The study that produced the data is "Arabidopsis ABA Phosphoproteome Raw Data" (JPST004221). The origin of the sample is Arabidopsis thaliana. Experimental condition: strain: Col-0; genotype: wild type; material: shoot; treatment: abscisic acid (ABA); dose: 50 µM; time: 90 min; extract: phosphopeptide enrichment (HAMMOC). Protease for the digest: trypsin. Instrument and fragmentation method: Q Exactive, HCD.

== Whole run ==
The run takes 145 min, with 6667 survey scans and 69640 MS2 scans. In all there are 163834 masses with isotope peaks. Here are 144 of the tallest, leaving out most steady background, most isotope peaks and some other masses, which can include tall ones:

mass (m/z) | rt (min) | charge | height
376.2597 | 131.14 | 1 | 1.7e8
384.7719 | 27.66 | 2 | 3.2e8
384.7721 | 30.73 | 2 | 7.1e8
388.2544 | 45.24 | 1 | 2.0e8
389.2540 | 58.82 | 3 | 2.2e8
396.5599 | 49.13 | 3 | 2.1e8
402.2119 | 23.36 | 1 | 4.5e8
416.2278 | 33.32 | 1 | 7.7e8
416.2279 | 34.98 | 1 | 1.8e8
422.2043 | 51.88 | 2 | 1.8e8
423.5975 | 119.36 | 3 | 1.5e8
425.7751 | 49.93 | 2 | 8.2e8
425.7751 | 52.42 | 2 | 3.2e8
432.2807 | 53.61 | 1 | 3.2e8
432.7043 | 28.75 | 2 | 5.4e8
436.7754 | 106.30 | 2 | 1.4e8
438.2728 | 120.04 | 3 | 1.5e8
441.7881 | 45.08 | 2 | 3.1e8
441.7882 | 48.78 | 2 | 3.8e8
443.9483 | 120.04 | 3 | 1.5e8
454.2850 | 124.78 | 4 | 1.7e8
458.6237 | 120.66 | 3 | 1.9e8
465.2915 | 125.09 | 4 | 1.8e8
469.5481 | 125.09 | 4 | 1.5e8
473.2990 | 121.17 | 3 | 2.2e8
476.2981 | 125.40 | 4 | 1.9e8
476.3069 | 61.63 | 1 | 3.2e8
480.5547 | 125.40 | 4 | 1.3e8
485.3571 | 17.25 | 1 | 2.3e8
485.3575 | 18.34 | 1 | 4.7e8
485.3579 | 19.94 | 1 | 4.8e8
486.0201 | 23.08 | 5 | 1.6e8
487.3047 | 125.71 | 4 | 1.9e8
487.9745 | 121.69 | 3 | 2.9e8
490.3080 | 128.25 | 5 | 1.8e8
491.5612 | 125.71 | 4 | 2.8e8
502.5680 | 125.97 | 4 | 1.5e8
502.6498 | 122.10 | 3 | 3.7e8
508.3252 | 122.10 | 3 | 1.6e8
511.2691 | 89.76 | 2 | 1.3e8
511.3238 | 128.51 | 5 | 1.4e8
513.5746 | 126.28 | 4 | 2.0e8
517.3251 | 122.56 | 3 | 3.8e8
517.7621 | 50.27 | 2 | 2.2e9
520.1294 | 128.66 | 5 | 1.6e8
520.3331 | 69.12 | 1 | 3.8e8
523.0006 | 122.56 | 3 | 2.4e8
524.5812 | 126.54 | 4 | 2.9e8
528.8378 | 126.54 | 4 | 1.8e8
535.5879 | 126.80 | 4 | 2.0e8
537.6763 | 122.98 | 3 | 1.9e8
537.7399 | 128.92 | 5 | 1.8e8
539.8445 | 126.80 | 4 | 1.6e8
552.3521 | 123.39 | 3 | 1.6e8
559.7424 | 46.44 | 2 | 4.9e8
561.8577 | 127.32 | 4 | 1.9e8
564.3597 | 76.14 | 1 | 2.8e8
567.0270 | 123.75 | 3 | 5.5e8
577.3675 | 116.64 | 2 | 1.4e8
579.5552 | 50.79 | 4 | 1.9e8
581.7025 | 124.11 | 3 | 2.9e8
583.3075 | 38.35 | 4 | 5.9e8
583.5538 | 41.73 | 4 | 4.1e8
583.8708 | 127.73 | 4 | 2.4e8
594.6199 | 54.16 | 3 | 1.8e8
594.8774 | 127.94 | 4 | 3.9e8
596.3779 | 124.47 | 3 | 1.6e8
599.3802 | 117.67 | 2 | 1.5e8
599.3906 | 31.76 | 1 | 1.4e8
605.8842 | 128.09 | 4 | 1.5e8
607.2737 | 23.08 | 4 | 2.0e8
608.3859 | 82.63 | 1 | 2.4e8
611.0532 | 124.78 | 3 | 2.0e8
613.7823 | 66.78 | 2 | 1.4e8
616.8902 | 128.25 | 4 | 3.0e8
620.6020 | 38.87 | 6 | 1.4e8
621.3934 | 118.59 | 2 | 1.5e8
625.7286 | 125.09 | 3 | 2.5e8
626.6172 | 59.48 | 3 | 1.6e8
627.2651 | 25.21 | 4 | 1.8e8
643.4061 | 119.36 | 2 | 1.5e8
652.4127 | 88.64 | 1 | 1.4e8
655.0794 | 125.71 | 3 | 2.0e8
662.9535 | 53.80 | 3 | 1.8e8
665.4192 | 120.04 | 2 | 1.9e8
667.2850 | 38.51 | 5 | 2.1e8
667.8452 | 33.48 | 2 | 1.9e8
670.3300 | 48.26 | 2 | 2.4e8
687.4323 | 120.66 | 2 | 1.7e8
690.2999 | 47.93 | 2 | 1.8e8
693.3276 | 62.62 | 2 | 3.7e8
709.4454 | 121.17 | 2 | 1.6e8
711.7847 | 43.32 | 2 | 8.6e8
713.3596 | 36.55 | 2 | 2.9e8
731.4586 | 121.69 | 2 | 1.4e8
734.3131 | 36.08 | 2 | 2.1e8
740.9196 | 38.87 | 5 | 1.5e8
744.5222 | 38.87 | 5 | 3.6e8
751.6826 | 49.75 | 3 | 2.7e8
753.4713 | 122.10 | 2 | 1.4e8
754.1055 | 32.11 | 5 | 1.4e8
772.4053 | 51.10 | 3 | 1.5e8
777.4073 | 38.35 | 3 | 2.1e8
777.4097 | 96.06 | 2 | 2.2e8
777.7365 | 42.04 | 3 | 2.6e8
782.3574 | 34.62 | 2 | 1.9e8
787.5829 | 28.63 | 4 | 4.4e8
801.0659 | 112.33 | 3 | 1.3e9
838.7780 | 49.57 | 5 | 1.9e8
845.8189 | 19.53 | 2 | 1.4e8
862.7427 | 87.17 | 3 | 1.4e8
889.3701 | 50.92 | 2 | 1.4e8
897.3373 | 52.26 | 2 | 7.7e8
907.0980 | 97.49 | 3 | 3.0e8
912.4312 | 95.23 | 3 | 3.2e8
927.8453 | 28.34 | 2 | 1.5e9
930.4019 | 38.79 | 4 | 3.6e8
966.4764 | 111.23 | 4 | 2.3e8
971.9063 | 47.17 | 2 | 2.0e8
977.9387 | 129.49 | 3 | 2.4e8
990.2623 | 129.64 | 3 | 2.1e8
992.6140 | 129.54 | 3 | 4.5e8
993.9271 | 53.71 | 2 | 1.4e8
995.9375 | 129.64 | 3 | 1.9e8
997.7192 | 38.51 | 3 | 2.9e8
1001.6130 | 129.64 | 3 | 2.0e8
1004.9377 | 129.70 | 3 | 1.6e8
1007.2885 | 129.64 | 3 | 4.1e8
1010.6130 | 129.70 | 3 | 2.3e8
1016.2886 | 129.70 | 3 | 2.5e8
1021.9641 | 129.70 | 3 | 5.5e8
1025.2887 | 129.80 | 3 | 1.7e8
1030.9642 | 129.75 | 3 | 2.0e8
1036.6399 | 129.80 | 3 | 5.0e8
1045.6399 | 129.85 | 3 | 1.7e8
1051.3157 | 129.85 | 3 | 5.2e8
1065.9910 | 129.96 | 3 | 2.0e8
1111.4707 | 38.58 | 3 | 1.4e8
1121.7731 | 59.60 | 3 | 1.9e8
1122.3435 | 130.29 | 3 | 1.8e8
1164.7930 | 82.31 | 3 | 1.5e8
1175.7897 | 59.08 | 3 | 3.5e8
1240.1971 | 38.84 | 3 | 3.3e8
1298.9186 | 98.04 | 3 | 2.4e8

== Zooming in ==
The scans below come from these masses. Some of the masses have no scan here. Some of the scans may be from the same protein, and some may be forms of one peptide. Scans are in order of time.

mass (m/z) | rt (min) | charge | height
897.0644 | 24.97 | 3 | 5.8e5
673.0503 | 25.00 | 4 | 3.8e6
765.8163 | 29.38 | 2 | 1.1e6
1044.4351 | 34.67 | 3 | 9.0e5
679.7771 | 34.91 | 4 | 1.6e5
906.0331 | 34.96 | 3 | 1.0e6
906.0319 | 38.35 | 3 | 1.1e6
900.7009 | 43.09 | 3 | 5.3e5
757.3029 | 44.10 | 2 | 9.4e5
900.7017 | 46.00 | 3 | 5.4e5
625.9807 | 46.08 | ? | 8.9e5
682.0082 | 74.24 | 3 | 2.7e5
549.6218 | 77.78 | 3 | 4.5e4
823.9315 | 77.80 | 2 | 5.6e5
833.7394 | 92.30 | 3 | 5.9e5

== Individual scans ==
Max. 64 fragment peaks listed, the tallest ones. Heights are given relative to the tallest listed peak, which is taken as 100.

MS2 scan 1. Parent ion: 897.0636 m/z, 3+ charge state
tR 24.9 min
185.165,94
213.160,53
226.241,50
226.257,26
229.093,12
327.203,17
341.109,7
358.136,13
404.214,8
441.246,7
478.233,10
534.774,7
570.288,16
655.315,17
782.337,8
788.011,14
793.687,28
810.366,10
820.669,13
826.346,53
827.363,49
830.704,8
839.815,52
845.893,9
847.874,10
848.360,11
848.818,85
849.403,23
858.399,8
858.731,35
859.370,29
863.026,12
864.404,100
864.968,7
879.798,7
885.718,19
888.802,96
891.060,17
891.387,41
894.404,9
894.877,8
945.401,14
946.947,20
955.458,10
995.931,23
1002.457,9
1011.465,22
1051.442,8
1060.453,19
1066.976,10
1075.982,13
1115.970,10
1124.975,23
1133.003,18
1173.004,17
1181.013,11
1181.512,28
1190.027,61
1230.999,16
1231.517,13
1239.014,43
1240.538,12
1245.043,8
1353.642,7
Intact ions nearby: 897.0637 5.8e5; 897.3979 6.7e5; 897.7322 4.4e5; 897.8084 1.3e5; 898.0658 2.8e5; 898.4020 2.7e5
Proposed peptides: {"IVNNEETTAHESES[+79.9663]LKGDNHQEK": "55%", "IVNNEETTAHES[+79.9663]ESLKGDNHQEK": "40%"}
These differ only in where the modification sits.
Protein: Similarity to heat shock protein (Q9FND5)
Assignments for the leading candidate: 404.214 y3+, 655.315 y5+, 827.363 y7+, 955.458 y8+, 478.233 y8++, 534.774 y9++, 894.877 y15++, 945.401 y16++, 995.931 y17++, 1060.453 y18++, 1124.975 y19++, 1239.014 y21++, 826.346 y21+++, 859.370 y22+++, 213.160 b2+, 327.203 b3+, 441.246 b4+, 570.288 b5+, 1353.642 y12-H3PO4+, 810.366 y14-H3PO4++, 845.893 y15-H3PO4++, 946.947 y17-H3PO4++, 1011.465 y18-H3PO4++, 1051.442 y18-H2O++, 1075.982 y19-H3PO4++, 1115.970 y19-H2O++, 1133.003 y20-H3PO4++, 1190.027 y21-H3PO4++, 185.165 a2+, 864.404 precursor-H3PO4+++, 891.060 precursor-H2O+++, 891.387 precursor-NH3+++, 229.093 internal-NN, 358.136 internal-NNE

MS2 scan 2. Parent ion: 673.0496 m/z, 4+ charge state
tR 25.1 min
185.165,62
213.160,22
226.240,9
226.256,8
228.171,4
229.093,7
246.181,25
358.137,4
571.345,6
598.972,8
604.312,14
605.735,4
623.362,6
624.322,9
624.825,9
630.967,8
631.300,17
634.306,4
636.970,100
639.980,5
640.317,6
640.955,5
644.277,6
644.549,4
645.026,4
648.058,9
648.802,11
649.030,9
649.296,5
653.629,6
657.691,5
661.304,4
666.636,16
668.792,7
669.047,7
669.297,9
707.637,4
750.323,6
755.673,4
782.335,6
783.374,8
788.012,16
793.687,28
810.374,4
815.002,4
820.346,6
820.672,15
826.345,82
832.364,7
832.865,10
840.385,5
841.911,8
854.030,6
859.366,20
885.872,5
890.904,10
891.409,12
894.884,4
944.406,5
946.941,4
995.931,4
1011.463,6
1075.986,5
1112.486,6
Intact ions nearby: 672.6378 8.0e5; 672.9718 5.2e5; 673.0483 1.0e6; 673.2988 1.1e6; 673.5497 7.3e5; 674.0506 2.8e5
Proposed peptides: {"IVNNEETTAHESES[+79.9663]LKGDNHQEK": "50%", "IVNNEETTAHES[+79.9663]ESLKGDNHQEK": "40%"}
These differ only in where the modification sits.
Protein: Similarity to heat shock protein (Q9FND5)
Assignments for the leading candidate: 859.366 y14++, 894.884 y15++, 995.931 y17++, 750.323 y19+++, 826.345 y21+++, 213.160 b2+, 810.374 y14-H3PO4++, 885.872 y15-H2O++, 946.941 y17-H3PO4++, 1011.463 y18-H3PO4++, 1075.986 y19-H3PO4++, 185.165 a2+, 668.792 precursor-NH3++++, 358.137 internal-NNE, 669.047 precursor-NH3++++ isotope, 669.297 precursor-NH3++++ 2nd isotope

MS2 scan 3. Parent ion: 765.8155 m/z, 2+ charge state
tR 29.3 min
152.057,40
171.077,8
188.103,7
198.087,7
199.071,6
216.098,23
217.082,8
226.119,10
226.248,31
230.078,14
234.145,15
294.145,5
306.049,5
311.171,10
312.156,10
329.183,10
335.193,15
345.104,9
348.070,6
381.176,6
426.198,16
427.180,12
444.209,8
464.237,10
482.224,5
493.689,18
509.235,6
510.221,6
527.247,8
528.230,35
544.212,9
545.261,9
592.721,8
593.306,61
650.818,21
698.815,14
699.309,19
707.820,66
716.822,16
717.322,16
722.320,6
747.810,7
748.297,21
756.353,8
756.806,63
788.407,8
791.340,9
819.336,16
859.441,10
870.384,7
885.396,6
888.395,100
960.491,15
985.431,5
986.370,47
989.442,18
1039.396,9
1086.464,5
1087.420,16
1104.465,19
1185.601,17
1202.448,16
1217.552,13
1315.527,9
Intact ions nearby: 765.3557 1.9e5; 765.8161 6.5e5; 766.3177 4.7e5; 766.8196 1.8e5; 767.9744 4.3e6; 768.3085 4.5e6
Proposed peptides: {"QSLDTPS[+79.9663]EEETSK": "99%"}
Protein: Similarity to heat shock protein (Q9FND5)
Assignments: 234.145 y2+, 335.193 y3+, 464.237 y4+, 722.320 y6+, 986.370 y8+, 493.689 y8++, 1087.420 y9+, 544.212 y9++, 1202.448 y10+, 1315.527 y11+, 216.098 b2+, 329.183 b3+, 444.209 b4+, 545.261 b5+, 791.340 y7-H3PO4+, 888.395 y8-H3PO4+, 989.442 y9-H3PO4+, 1104.465 y10-H3PO4+, 592.721 y10-H2O++, 1217.552 y11-H3PO4+, 198.087 b2-H2O+, 199.071 b2-NH3+, 311.171 b3-H2O+, 312.156 b3-NH3+, 426.198 b4-H2O+, 427.180 b4-NH3+, 527.247 b5-H2O+, 528.230 b5-NH3+, 188.103 a2+, 716.822 precursor-H3PO4++, 756.806 precursor-H2O++, 217.082 internal-DT, 717.322 precursor-H3PO4++ isotope
Likely also present: NDDPQTASRPWDK [z=2] - 230.078 b2+, 345.104 b3+, 788.407 y6+, 859.441 y7+, 960.491 y8+, 985.431 b9+, 1185.601 y10+

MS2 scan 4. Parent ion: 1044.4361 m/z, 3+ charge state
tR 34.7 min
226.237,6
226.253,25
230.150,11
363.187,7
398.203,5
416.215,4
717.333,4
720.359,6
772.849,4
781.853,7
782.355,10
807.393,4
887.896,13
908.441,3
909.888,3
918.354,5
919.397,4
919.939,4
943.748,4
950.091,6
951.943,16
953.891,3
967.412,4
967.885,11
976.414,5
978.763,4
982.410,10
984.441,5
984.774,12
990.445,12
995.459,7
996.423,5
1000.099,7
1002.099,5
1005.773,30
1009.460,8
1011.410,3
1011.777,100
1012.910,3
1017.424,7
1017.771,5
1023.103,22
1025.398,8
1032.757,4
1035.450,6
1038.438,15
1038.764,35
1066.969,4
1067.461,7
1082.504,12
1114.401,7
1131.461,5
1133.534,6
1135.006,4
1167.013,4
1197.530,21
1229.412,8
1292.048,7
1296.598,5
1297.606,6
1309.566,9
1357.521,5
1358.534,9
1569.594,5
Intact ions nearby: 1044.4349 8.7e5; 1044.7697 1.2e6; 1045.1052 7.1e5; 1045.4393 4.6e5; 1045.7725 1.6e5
Proposed peptides: {"GETKSS[+79.9663]EAEDDKPDEHVDSSTSPM[+15.9949]LSEK": "50%", "GETKS[+79.9663]SEAEDDKPDEHVDSSTSPM[+15.9949]LSEK": "50%"}
These differ only in where the modification sits.
Protein: Similarity to heat shock protein (Q9FND5)
Assignments for the leading candidate: 363.187 y3+, 720.359 y6+, 807.393 y7+, 908.441 y8+, 1082.504 y10+, 1197.530 y11+, 1296.598 y12+, 717.333 y13++, 781.853 y14++, 887.896 y16++, 951.943 y17++, 1009.460 y18++, 1066.969 y19++, 1167.013 y21++, 1358.534 y24++, 982.410 y26+++, 416.215 b4+, 1114.401 b10+, 1229.412 b11+, 1357.521 b12+, 1569.594 b14+, 918.354 b16++, 967.885 b17++, 1025.398 b18++, 1133.534 y11-CH4SO+, 772.849 y14-H2O++, 919.939 y17-CH4SO++, 1135.006 y21-CH4SO++, 1309.566 y24-H3PO4++, 398.203 b4-H2O+, 976.414 b18-H3PO4++, 1011.777 precursor-H3PO4+++, 1023.103 precursor-CH4SO+++, 1038.438 precursor-H2O+++, 1038.764 precursor-NH3+++, 230.150 internal-TK, 782.355 y14++ isotope, 1297.606 y12+ isotope

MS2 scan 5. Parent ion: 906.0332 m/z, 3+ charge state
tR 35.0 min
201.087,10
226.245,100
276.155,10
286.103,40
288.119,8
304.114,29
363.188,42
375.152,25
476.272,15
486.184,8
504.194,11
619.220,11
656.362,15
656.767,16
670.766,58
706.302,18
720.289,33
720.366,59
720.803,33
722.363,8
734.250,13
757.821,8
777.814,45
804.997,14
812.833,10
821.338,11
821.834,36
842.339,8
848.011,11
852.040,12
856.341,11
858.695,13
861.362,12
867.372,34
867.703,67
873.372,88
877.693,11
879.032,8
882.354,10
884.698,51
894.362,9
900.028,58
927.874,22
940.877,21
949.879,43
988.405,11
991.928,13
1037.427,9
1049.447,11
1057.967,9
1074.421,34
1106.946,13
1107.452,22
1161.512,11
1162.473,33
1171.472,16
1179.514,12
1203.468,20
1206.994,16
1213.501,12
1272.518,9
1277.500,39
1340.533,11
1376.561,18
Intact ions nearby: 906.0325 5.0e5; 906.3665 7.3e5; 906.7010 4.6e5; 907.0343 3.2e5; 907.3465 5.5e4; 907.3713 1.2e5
Proposed peptides: {"SSEAEDDKPDEHVDSSTS[+79.9663]PM[+15.9949]LSEK": "85%", "SSEAEDDKPDEHVDSST[+79.9663]SPM[+15.9949]LSEK": "10%"}
These differ only in where the modification sits.
Protein: Similarity to heat shock protein (Q9FND5)
Assignments for the leading candidate: 276.155 y2+, 363.188 y3+, 476.272 y4+, 720.366 y6+, 988.405 y8+, 1162.473 y10+, 1277.500 y11+, 1376.561 y12+, 821.834 y14++, 927.874 y16++, 991.928 y17++, 1049.447 y18++, 1106.946 y19++, 1171.472 y20++, 1206.994 y21++, 804.997 y21+++, 848.011 y22+++, 304.114 b3+, 375.152 b4+, 504.194 b5+, 619.220 b6+, 734.250 b7+, 1074.421 b10+, 1203.468 b11+, 1340.533 b12+, 670.766 b12++, 777.814 b14++, 821.338 b15++, 656.362 y6-CH4SO+, 1179.514 y11-H3PO4+, 1213.501 y11-CH4SO+, 812.833 y14-H2O++, 1057.967 y19-H3PO4++, 286.103 b3-H2O+, 486.184 b5-H2O+, 856.341 b16-NH3++, 949.879 b18-H3PO4++, 873.372 precursor-H3PO4+++, 884.698 precursor-CH4SO+++, 900.028 precursor-H2O+++, 201.087 internal-EA, 288.119 internal-SEA, 1107.452 y19++ isotope

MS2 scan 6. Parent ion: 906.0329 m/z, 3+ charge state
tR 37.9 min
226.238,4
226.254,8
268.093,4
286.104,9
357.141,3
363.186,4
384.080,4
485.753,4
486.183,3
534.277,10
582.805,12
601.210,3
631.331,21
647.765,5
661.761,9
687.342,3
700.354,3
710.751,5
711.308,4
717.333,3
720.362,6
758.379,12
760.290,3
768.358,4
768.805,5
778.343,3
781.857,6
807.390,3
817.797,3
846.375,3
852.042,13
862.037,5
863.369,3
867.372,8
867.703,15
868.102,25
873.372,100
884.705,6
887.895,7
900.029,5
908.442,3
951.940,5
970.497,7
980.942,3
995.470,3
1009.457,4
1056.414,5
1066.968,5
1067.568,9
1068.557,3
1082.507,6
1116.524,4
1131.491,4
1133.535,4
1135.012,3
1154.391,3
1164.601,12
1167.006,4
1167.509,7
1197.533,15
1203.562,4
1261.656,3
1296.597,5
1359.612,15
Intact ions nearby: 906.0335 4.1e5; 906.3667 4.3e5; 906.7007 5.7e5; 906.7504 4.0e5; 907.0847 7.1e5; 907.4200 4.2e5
Proposed peptides: {"S[+79.9663]SEAEDDKPDEHVDSSTSPM[+15.9949]LSEK": "50%", "SS[+79.9663]EAEDDKPDEHVDSSTSPM[+15.9949]LSEK": "50%"}
These differ only in where the modification sits.
Protein: Similarity to heat shock protein (Q9FND5)
Assignments for the leading candidate: 363.186 y3+, 720.362 y6+, 807.390 y7+, 908.442 y8+, 995.470 y9+, 1082.507 y10+, 1197.533 y11+, 1296.597 y12+, 717.333 y13++, 781.857 y14++, 887.895 y16++, 951.940 y17++, 1009.457 y18++, 1066.968 y19++, 1131.491 y20++, 1167.006 y21++, 778.343 y21+++, 384.080 b3+, 1154.391 b10+, 710.751 b12++, 760.290 b13++, 817.797 b14++, 1133.535 y11-CH4SO+, 1135.012 y21-CH4SO++, 286.104 b3-H3PO4+, 357.141 b4-H3PO4+, 486.183 b5-H3PO4+, 601.210 b6-H3PO4+, 1056.414 b10-H3PO4+, 661.761 b12-H3PO4++, 768.805 b14-H3PO4++, 873.372 precursor-H3PO4+++, 884.705 precursor-CH4SO+++, 900.029 precursor-H2O+++, 1167.509 y21++ isotope

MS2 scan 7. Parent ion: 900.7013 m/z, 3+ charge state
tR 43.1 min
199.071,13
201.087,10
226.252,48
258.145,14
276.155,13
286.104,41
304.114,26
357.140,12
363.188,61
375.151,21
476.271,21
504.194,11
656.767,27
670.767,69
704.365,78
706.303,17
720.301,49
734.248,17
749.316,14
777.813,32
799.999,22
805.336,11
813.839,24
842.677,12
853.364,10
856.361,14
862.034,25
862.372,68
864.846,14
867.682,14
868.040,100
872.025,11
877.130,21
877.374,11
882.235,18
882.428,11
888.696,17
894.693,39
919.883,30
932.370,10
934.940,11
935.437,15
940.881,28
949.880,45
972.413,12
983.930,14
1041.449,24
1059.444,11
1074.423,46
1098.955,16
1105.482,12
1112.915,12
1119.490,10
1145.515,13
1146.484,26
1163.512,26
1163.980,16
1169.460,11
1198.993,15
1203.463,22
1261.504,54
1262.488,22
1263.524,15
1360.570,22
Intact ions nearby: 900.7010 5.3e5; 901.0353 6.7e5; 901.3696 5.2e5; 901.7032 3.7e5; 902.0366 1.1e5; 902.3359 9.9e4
Compared with scan 5, this peptide measures about 16.00 Da lighter. The peaks in common include scan 5's b7+, b10+, b11+, b12++, b14++, y2+, y3+ and y4+. Shifted by that mass: that scan's y6+ to 704.365, y8+ to 972.413, y10+ to 1146.484, y11+ to 1261.504, y12+ to 1360.570.
Proposed peptides: {"SSEAEDDKPDEHVDSSTS[+79.9663]PMLSEK": "90%", "SSEAEDDKPDEHVDSST[+79.9663]SPMLSEK": "5%"}
These differ only in where the modification sits.
Protein: Similarity to heat shock protein (Q9FND5)
Assignments for the leading candidate: 276.155 y2+, 363.188 y3+, 476.271 y4+, 704.365 y6+, 972.413 y8+, 1059.444 y9+, 1146.484 y10+, 1261.504 y11+, 1360.570 y12+, 749.316 y13++, 813.839 y14++, 919.883 y16++, 983.930 y17++, 1041.449 y18++, 1098.955 y19++, 1198.993 y21++, 1263.524 y22++, 842.677 y22+++, 304.114 b3+, 375.151 b4+, 504.194 b5+, 734.248 b7+, 1074.423 b10+, 1203.463 b11+, 670.767 b12++, 720.301 b13++, 777.813 b14++, 864.846 b16++, 1112.915 b20++, 1169.460 b21++, 258.145 y2-H2O+, 934.940 y17-H3PO4++, 286.104 b3-H2O+, 357.140 b4-H2O+, 949.880 b18-H3PO4++, 1163.980 b22-H3PO4++, 868.040 precursor-H3PO4+++, 894.693 precursor-H2O+++, 201.087 internal-EA, 935.437 y17-H3PO4++ isotope

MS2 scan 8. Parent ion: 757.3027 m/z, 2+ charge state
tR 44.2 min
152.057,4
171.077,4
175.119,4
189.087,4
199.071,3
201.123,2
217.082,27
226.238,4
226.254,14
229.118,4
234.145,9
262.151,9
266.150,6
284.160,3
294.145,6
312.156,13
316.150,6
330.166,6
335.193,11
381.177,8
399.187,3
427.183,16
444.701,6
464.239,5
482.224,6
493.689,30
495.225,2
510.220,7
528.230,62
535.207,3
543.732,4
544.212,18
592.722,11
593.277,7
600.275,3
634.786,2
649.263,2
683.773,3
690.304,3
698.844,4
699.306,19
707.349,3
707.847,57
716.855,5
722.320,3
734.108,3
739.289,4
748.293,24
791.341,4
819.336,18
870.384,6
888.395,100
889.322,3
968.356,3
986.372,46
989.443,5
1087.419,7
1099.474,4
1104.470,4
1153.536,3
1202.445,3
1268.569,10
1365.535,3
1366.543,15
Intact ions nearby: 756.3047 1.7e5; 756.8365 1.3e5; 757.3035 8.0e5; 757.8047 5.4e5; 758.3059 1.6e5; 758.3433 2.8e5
Compared with scan 3, the neutral mass is about 17.03 Da lighter. The peaks in common include scan 3's y3+, y4+, y6+, y8+, y8++, y9+, y9++ and y10+. Shifted by that mass: that scan's b2+ to 199.071, b3+ to 312.156, b4+ to 427.183, b5+ to 528.230.
Proposed peptides: {"[-17.0265]-QSLDTPS[+79.9663]EEETSK": "99%"}
Protein: Similarity to heat shock protein (Q9FND5)
Assignments: 234.145 y2+, 335.193 y3+, 464.239 y4+, 593.277 y5+, 722.320 y6+, 889.322 y7+, 986.372 y8+, 493.689 y8++, 1087.419 y9+, 544.212 y9++, 1202.445 y10+, 199.071 b2+, 312.156 b3+, 427.183 b4+, 528.230 b5+, 791.341 y7-H3PO4+, 888.395 y8-H3PO4+, 968.356 y8-H2O+, 444.701 y8-H3PO4++, 989.443 y9-H3PO4+, 495.225 y9-H3PO4++, 535.207 y9-H2O++, 1104.470 y10-H3PO4+, 592.722 y10-H2O++, 649.263 y11-H2O++, 294.145 b3-H2O+, 510.220 b5-H2O+, 171.077 a2+, 284.160 a3+, 399.187 a4+, 748.293 precursor-H2O++, 189.087 internal-TS, 201.123 internal-SL, 217.082 internal-DT, 229.118 internal-LD, 316.150 internal-SLD, 330.166 internal-LDT

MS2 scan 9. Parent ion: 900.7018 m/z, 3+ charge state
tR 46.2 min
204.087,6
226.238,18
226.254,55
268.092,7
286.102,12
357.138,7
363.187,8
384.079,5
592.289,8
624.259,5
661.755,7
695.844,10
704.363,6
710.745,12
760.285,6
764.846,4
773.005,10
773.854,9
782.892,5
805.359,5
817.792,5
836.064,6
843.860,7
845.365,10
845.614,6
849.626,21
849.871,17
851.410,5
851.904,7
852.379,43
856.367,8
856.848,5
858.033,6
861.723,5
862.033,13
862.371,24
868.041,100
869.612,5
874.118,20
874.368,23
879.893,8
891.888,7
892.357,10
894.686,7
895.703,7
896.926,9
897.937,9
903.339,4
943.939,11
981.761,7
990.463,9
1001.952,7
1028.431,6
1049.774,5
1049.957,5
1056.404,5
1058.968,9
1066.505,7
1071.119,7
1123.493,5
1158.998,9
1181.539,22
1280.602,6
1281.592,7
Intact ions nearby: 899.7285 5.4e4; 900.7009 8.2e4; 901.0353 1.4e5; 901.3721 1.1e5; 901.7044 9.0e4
Proposed peptides: {"S[+79.9663]SEAEDDKPDEHVDSSTSPMLSEK": "60%", "SS[+79.9663]EAEDDKPDEHVDSSTSPMLSEK": "30%"}
These differ only in where the modification sits.
Protein: Similarity to heat shock protein (Q9FND5)
Assignments for the leading candidate: 363.187 y3+, 704.363 y6+, 1066.505 y10+, 1181.539 y11+, 1280.602 y12+, 773.854 y14++, 879.893 y16++, 943.939 y17++, 1058.968 y19++, 1123.493 y20++, 1158.998 y21++, 773.005 y21+++, 384.079 b3+, 710.745 b12++, 760.285 b13++, 817.792 b14++, 764.846 y14-H2O++, 1049.957 y19-H2O++, 286.102 b3-H3PO4+, 357.138 b4-H3PO4+, 1056.404 b10-H3PO4+, 661.755 b12-H3PO4++, 868.041 precursor-H3PO4+++, 894.686 precursor-H2O+++

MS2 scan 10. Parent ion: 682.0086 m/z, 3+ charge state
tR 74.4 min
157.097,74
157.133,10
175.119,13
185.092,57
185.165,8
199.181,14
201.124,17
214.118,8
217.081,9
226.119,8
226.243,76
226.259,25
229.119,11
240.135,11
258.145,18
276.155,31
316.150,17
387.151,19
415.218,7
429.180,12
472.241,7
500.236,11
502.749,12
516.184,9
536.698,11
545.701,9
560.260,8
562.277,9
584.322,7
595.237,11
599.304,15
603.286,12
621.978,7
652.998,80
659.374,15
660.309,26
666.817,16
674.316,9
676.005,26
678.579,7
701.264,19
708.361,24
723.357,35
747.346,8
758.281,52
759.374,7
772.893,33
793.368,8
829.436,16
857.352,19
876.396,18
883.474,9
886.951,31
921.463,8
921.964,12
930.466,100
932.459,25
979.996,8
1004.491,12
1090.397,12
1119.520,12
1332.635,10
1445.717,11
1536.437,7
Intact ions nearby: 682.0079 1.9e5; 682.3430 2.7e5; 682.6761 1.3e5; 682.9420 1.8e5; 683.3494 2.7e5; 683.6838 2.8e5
Proposed peptides: {"SPSDLVLNVDKEELNDEK": "99%"}
Protein: Similarity to heat shock protein (Q9FND5)
Assignments: 276.155 y2+, 747.346 y6+, 876.396 y7+, 1004.491 y8+, 502.749 y8++, 1119.520 y9+, 560.260 y9++, 1332.635 y11+, 666.817 y11++, 1445.717 y12+, 723.357 y12++, 772.893 y13++, 829.436 y14++, 886.951 y15++, 930.466 y16++, 652.998 y17+++, 185.092 b2+, 387.151 b4+, 500.236 b5+, 599.304 b6+, 258.145 y2-H2O+, 921.463 y16-H2O++, 157.097 a2+, 472.241 a5+, 676.005 precursor-H2O+++, 201.124 internal-DL-CO, 214.118 internal-NV, 229.119 internal-DL, 316.150 internal-SDL, 415.218 internal-SDLV, 921.964 y16-H2O++ isotope

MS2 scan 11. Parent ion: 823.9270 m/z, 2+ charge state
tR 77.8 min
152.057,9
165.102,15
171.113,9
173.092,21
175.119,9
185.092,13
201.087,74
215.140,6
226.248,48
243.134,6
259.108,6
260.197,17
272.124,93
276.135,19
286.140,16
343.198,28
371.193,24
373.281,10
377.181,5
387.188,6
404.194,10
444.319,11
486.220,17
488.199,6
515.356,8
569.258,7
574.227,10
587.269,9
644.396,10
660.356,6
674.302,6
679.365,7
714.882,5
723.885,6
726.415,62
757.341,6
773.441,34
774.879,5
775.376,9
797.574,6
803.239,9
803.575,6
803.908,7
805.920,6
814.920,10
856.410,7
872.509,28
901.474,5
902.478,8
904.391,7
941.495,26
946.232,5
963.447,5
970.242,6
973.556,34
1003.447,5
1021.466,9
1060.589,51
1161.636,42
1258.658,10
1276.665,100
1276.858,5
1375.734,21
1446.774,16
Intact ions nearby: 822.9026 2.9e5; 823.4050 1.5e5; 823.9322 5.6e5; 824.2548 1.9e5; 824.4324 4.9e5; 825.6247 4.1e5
Proposed peptides: {"AEAVDTSTVEEAAILK": "99%"}
Protein: Similarity to heat shock protein (Q9FND5)
Assignments: 260.197 y2+, 373.281 y3+, 444.319 y4+, 515.356 y5+, 644.396 y6+, 773.441 y7+, 872.509 y8+, 973.556 y9+, 1060.589 y10+, 1161.636 y11+, 1276.665 y12+, 1375.734 y13+, 1446.774 y14+, 723.885 y14++, 201.087 b2+, 272.124 b3+, 371.193 b4+, 486.220 b5+, 587.269 b6+, 674.302 b7+, 1258.658 y12-H2O+, 679.365 y13-H2O++, 714.882 y14-H2O++, 569.258 b6-H2O+, 757.341 b8-H2O+, 856.410 b9-H2O+, 173.092 a2+, 343.198 a4+, 814.920 precursor-H2O++, 171.113 internal-AV, 286.140 internal-AVD, 387.188 internal-AVDT

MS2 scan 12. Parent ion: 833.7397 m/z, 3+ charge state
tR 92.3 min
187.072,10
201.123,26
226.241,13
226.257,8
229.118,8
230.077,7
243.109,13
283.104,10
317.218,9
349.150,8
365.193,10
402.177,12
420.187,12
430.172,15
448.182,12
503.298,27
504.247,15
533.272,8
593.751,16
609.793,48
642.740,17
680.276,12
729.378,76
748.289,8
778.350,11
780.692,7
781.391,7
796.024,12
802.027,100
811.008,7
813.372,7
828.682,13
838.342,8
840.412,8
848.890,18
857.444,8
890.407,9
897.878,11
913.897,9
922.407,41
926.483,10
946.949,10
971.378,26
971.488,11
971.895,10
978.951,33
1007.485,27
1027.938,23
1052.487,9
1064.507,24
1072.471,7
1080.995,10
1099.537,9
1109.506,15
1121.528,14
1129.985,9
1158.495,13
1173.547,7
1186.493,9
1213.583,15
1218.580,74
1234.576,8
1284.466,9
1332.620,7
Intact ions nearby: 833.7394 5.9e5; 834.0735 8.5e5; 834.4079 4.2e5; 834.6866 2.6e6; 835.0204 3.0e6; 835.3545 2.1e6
Proposed peptides: {"DIGPSLTEIC[+57.0215]SINQNQPEEQVK": "90%"}
Protein: Similarity to heat shock protein (Q9FND5)
Assignments: 729.378 y6+, 365.193 y6++, 857.444 y7+, 971.488 y8+, 1099.537 y9+, 1213.583 y10+, 229.118 b2+, 926.483 b9+, 1173.547 b11+, 840.412 y7-NH3+, 201.123 a2+

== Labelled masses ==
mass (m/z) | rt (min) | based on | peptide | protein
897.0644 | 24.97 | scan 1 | IVNNEETTAHESES[+79.9663]LKGDNHQEK (site uncertain) | Similarity to heat shock protein (Q9FND5)
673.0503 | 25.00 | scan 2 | IVNNEETTAHESES[+79.9663]LKGDNHQEK (site uncertain) | Similarity to heat shock protein (Q9FND5)
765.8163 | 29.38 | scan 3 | QSLDTPS[+79.9663]EEETSK | Similarity to heat shock protein (Q9FND5)
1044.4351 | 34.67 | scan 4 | GETKSS[+79.9663]EAEDDKPDEHVDSSTSPM[+15.9949]LSEK (site uncertain) | Similarity to heat shock protein (Q9FND5)
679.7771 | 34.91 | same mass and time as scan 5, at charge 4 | SSEAEDDKPDEHVDSSTS[+79.9663]PM[+15.9949]LSEK (site uncertain) | Similarity to heat shock protein (Q9FND5)
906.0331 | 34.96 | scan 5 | SSEAEDDKPDEHVDSSTS[+79.9663]PM[+15.9949]LSEK (site uncertain) | Similarity to heat shock protein (Q9FND5)
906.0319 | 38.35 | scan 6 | S[+79.9663]SEAEDDKPDEHVDSSTSPM[+15.9949]LSEK (site uncertain) | Similarity to heat shock protein (Q9FND5)
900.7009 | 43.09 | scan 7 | SSEAEDDKPDEHVDSSTS[+79.9663]PMLSEK (site uncertain) | Similarity to heat shock protein (Q9FND5)
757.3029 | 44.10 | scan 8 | [-17.0265]-QSLDTPS[+79.9663]EEETSK | Similarity to heat shock protein (Q9FND5)
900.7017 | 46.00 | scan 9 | S[+79.9663]SEAEDDKPDEHVDSSTSPMLSEK (site uncertain) | Similarity to heat shock protein (Q9FND5)
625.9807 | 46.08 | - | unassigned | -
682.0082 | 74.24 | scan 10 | SPSDLVLNVDKEELNDEK | Similarity to heat shock protein (Q9FND5)
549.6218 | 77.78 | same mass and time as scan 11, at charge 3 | AEAVDTSTVEEAAILK | Similarity to heat shock protein (Q9FND5)
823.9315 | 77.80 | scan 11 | AEAVDTSTVEEAAILK | Similarity to heat shock protein (Q9FND5)
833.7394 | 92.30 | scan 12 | DIGPSLTEIC[+57.0215]SINQNQPEEQVK | Similarity to heat shock protein (Q9FND5)

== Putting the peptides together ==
- Scans 1, 2, 3, 4, 5, 6, 7, 8, 9, 10, 11 and 12: 7 peptides of Similarity to heat shock protein (Q9FND5). These scans cover residues 788-805, 1119-1140, 1233-1255, 1348-1363, 1516-1528 and 1748-1775 of its 2910 residues.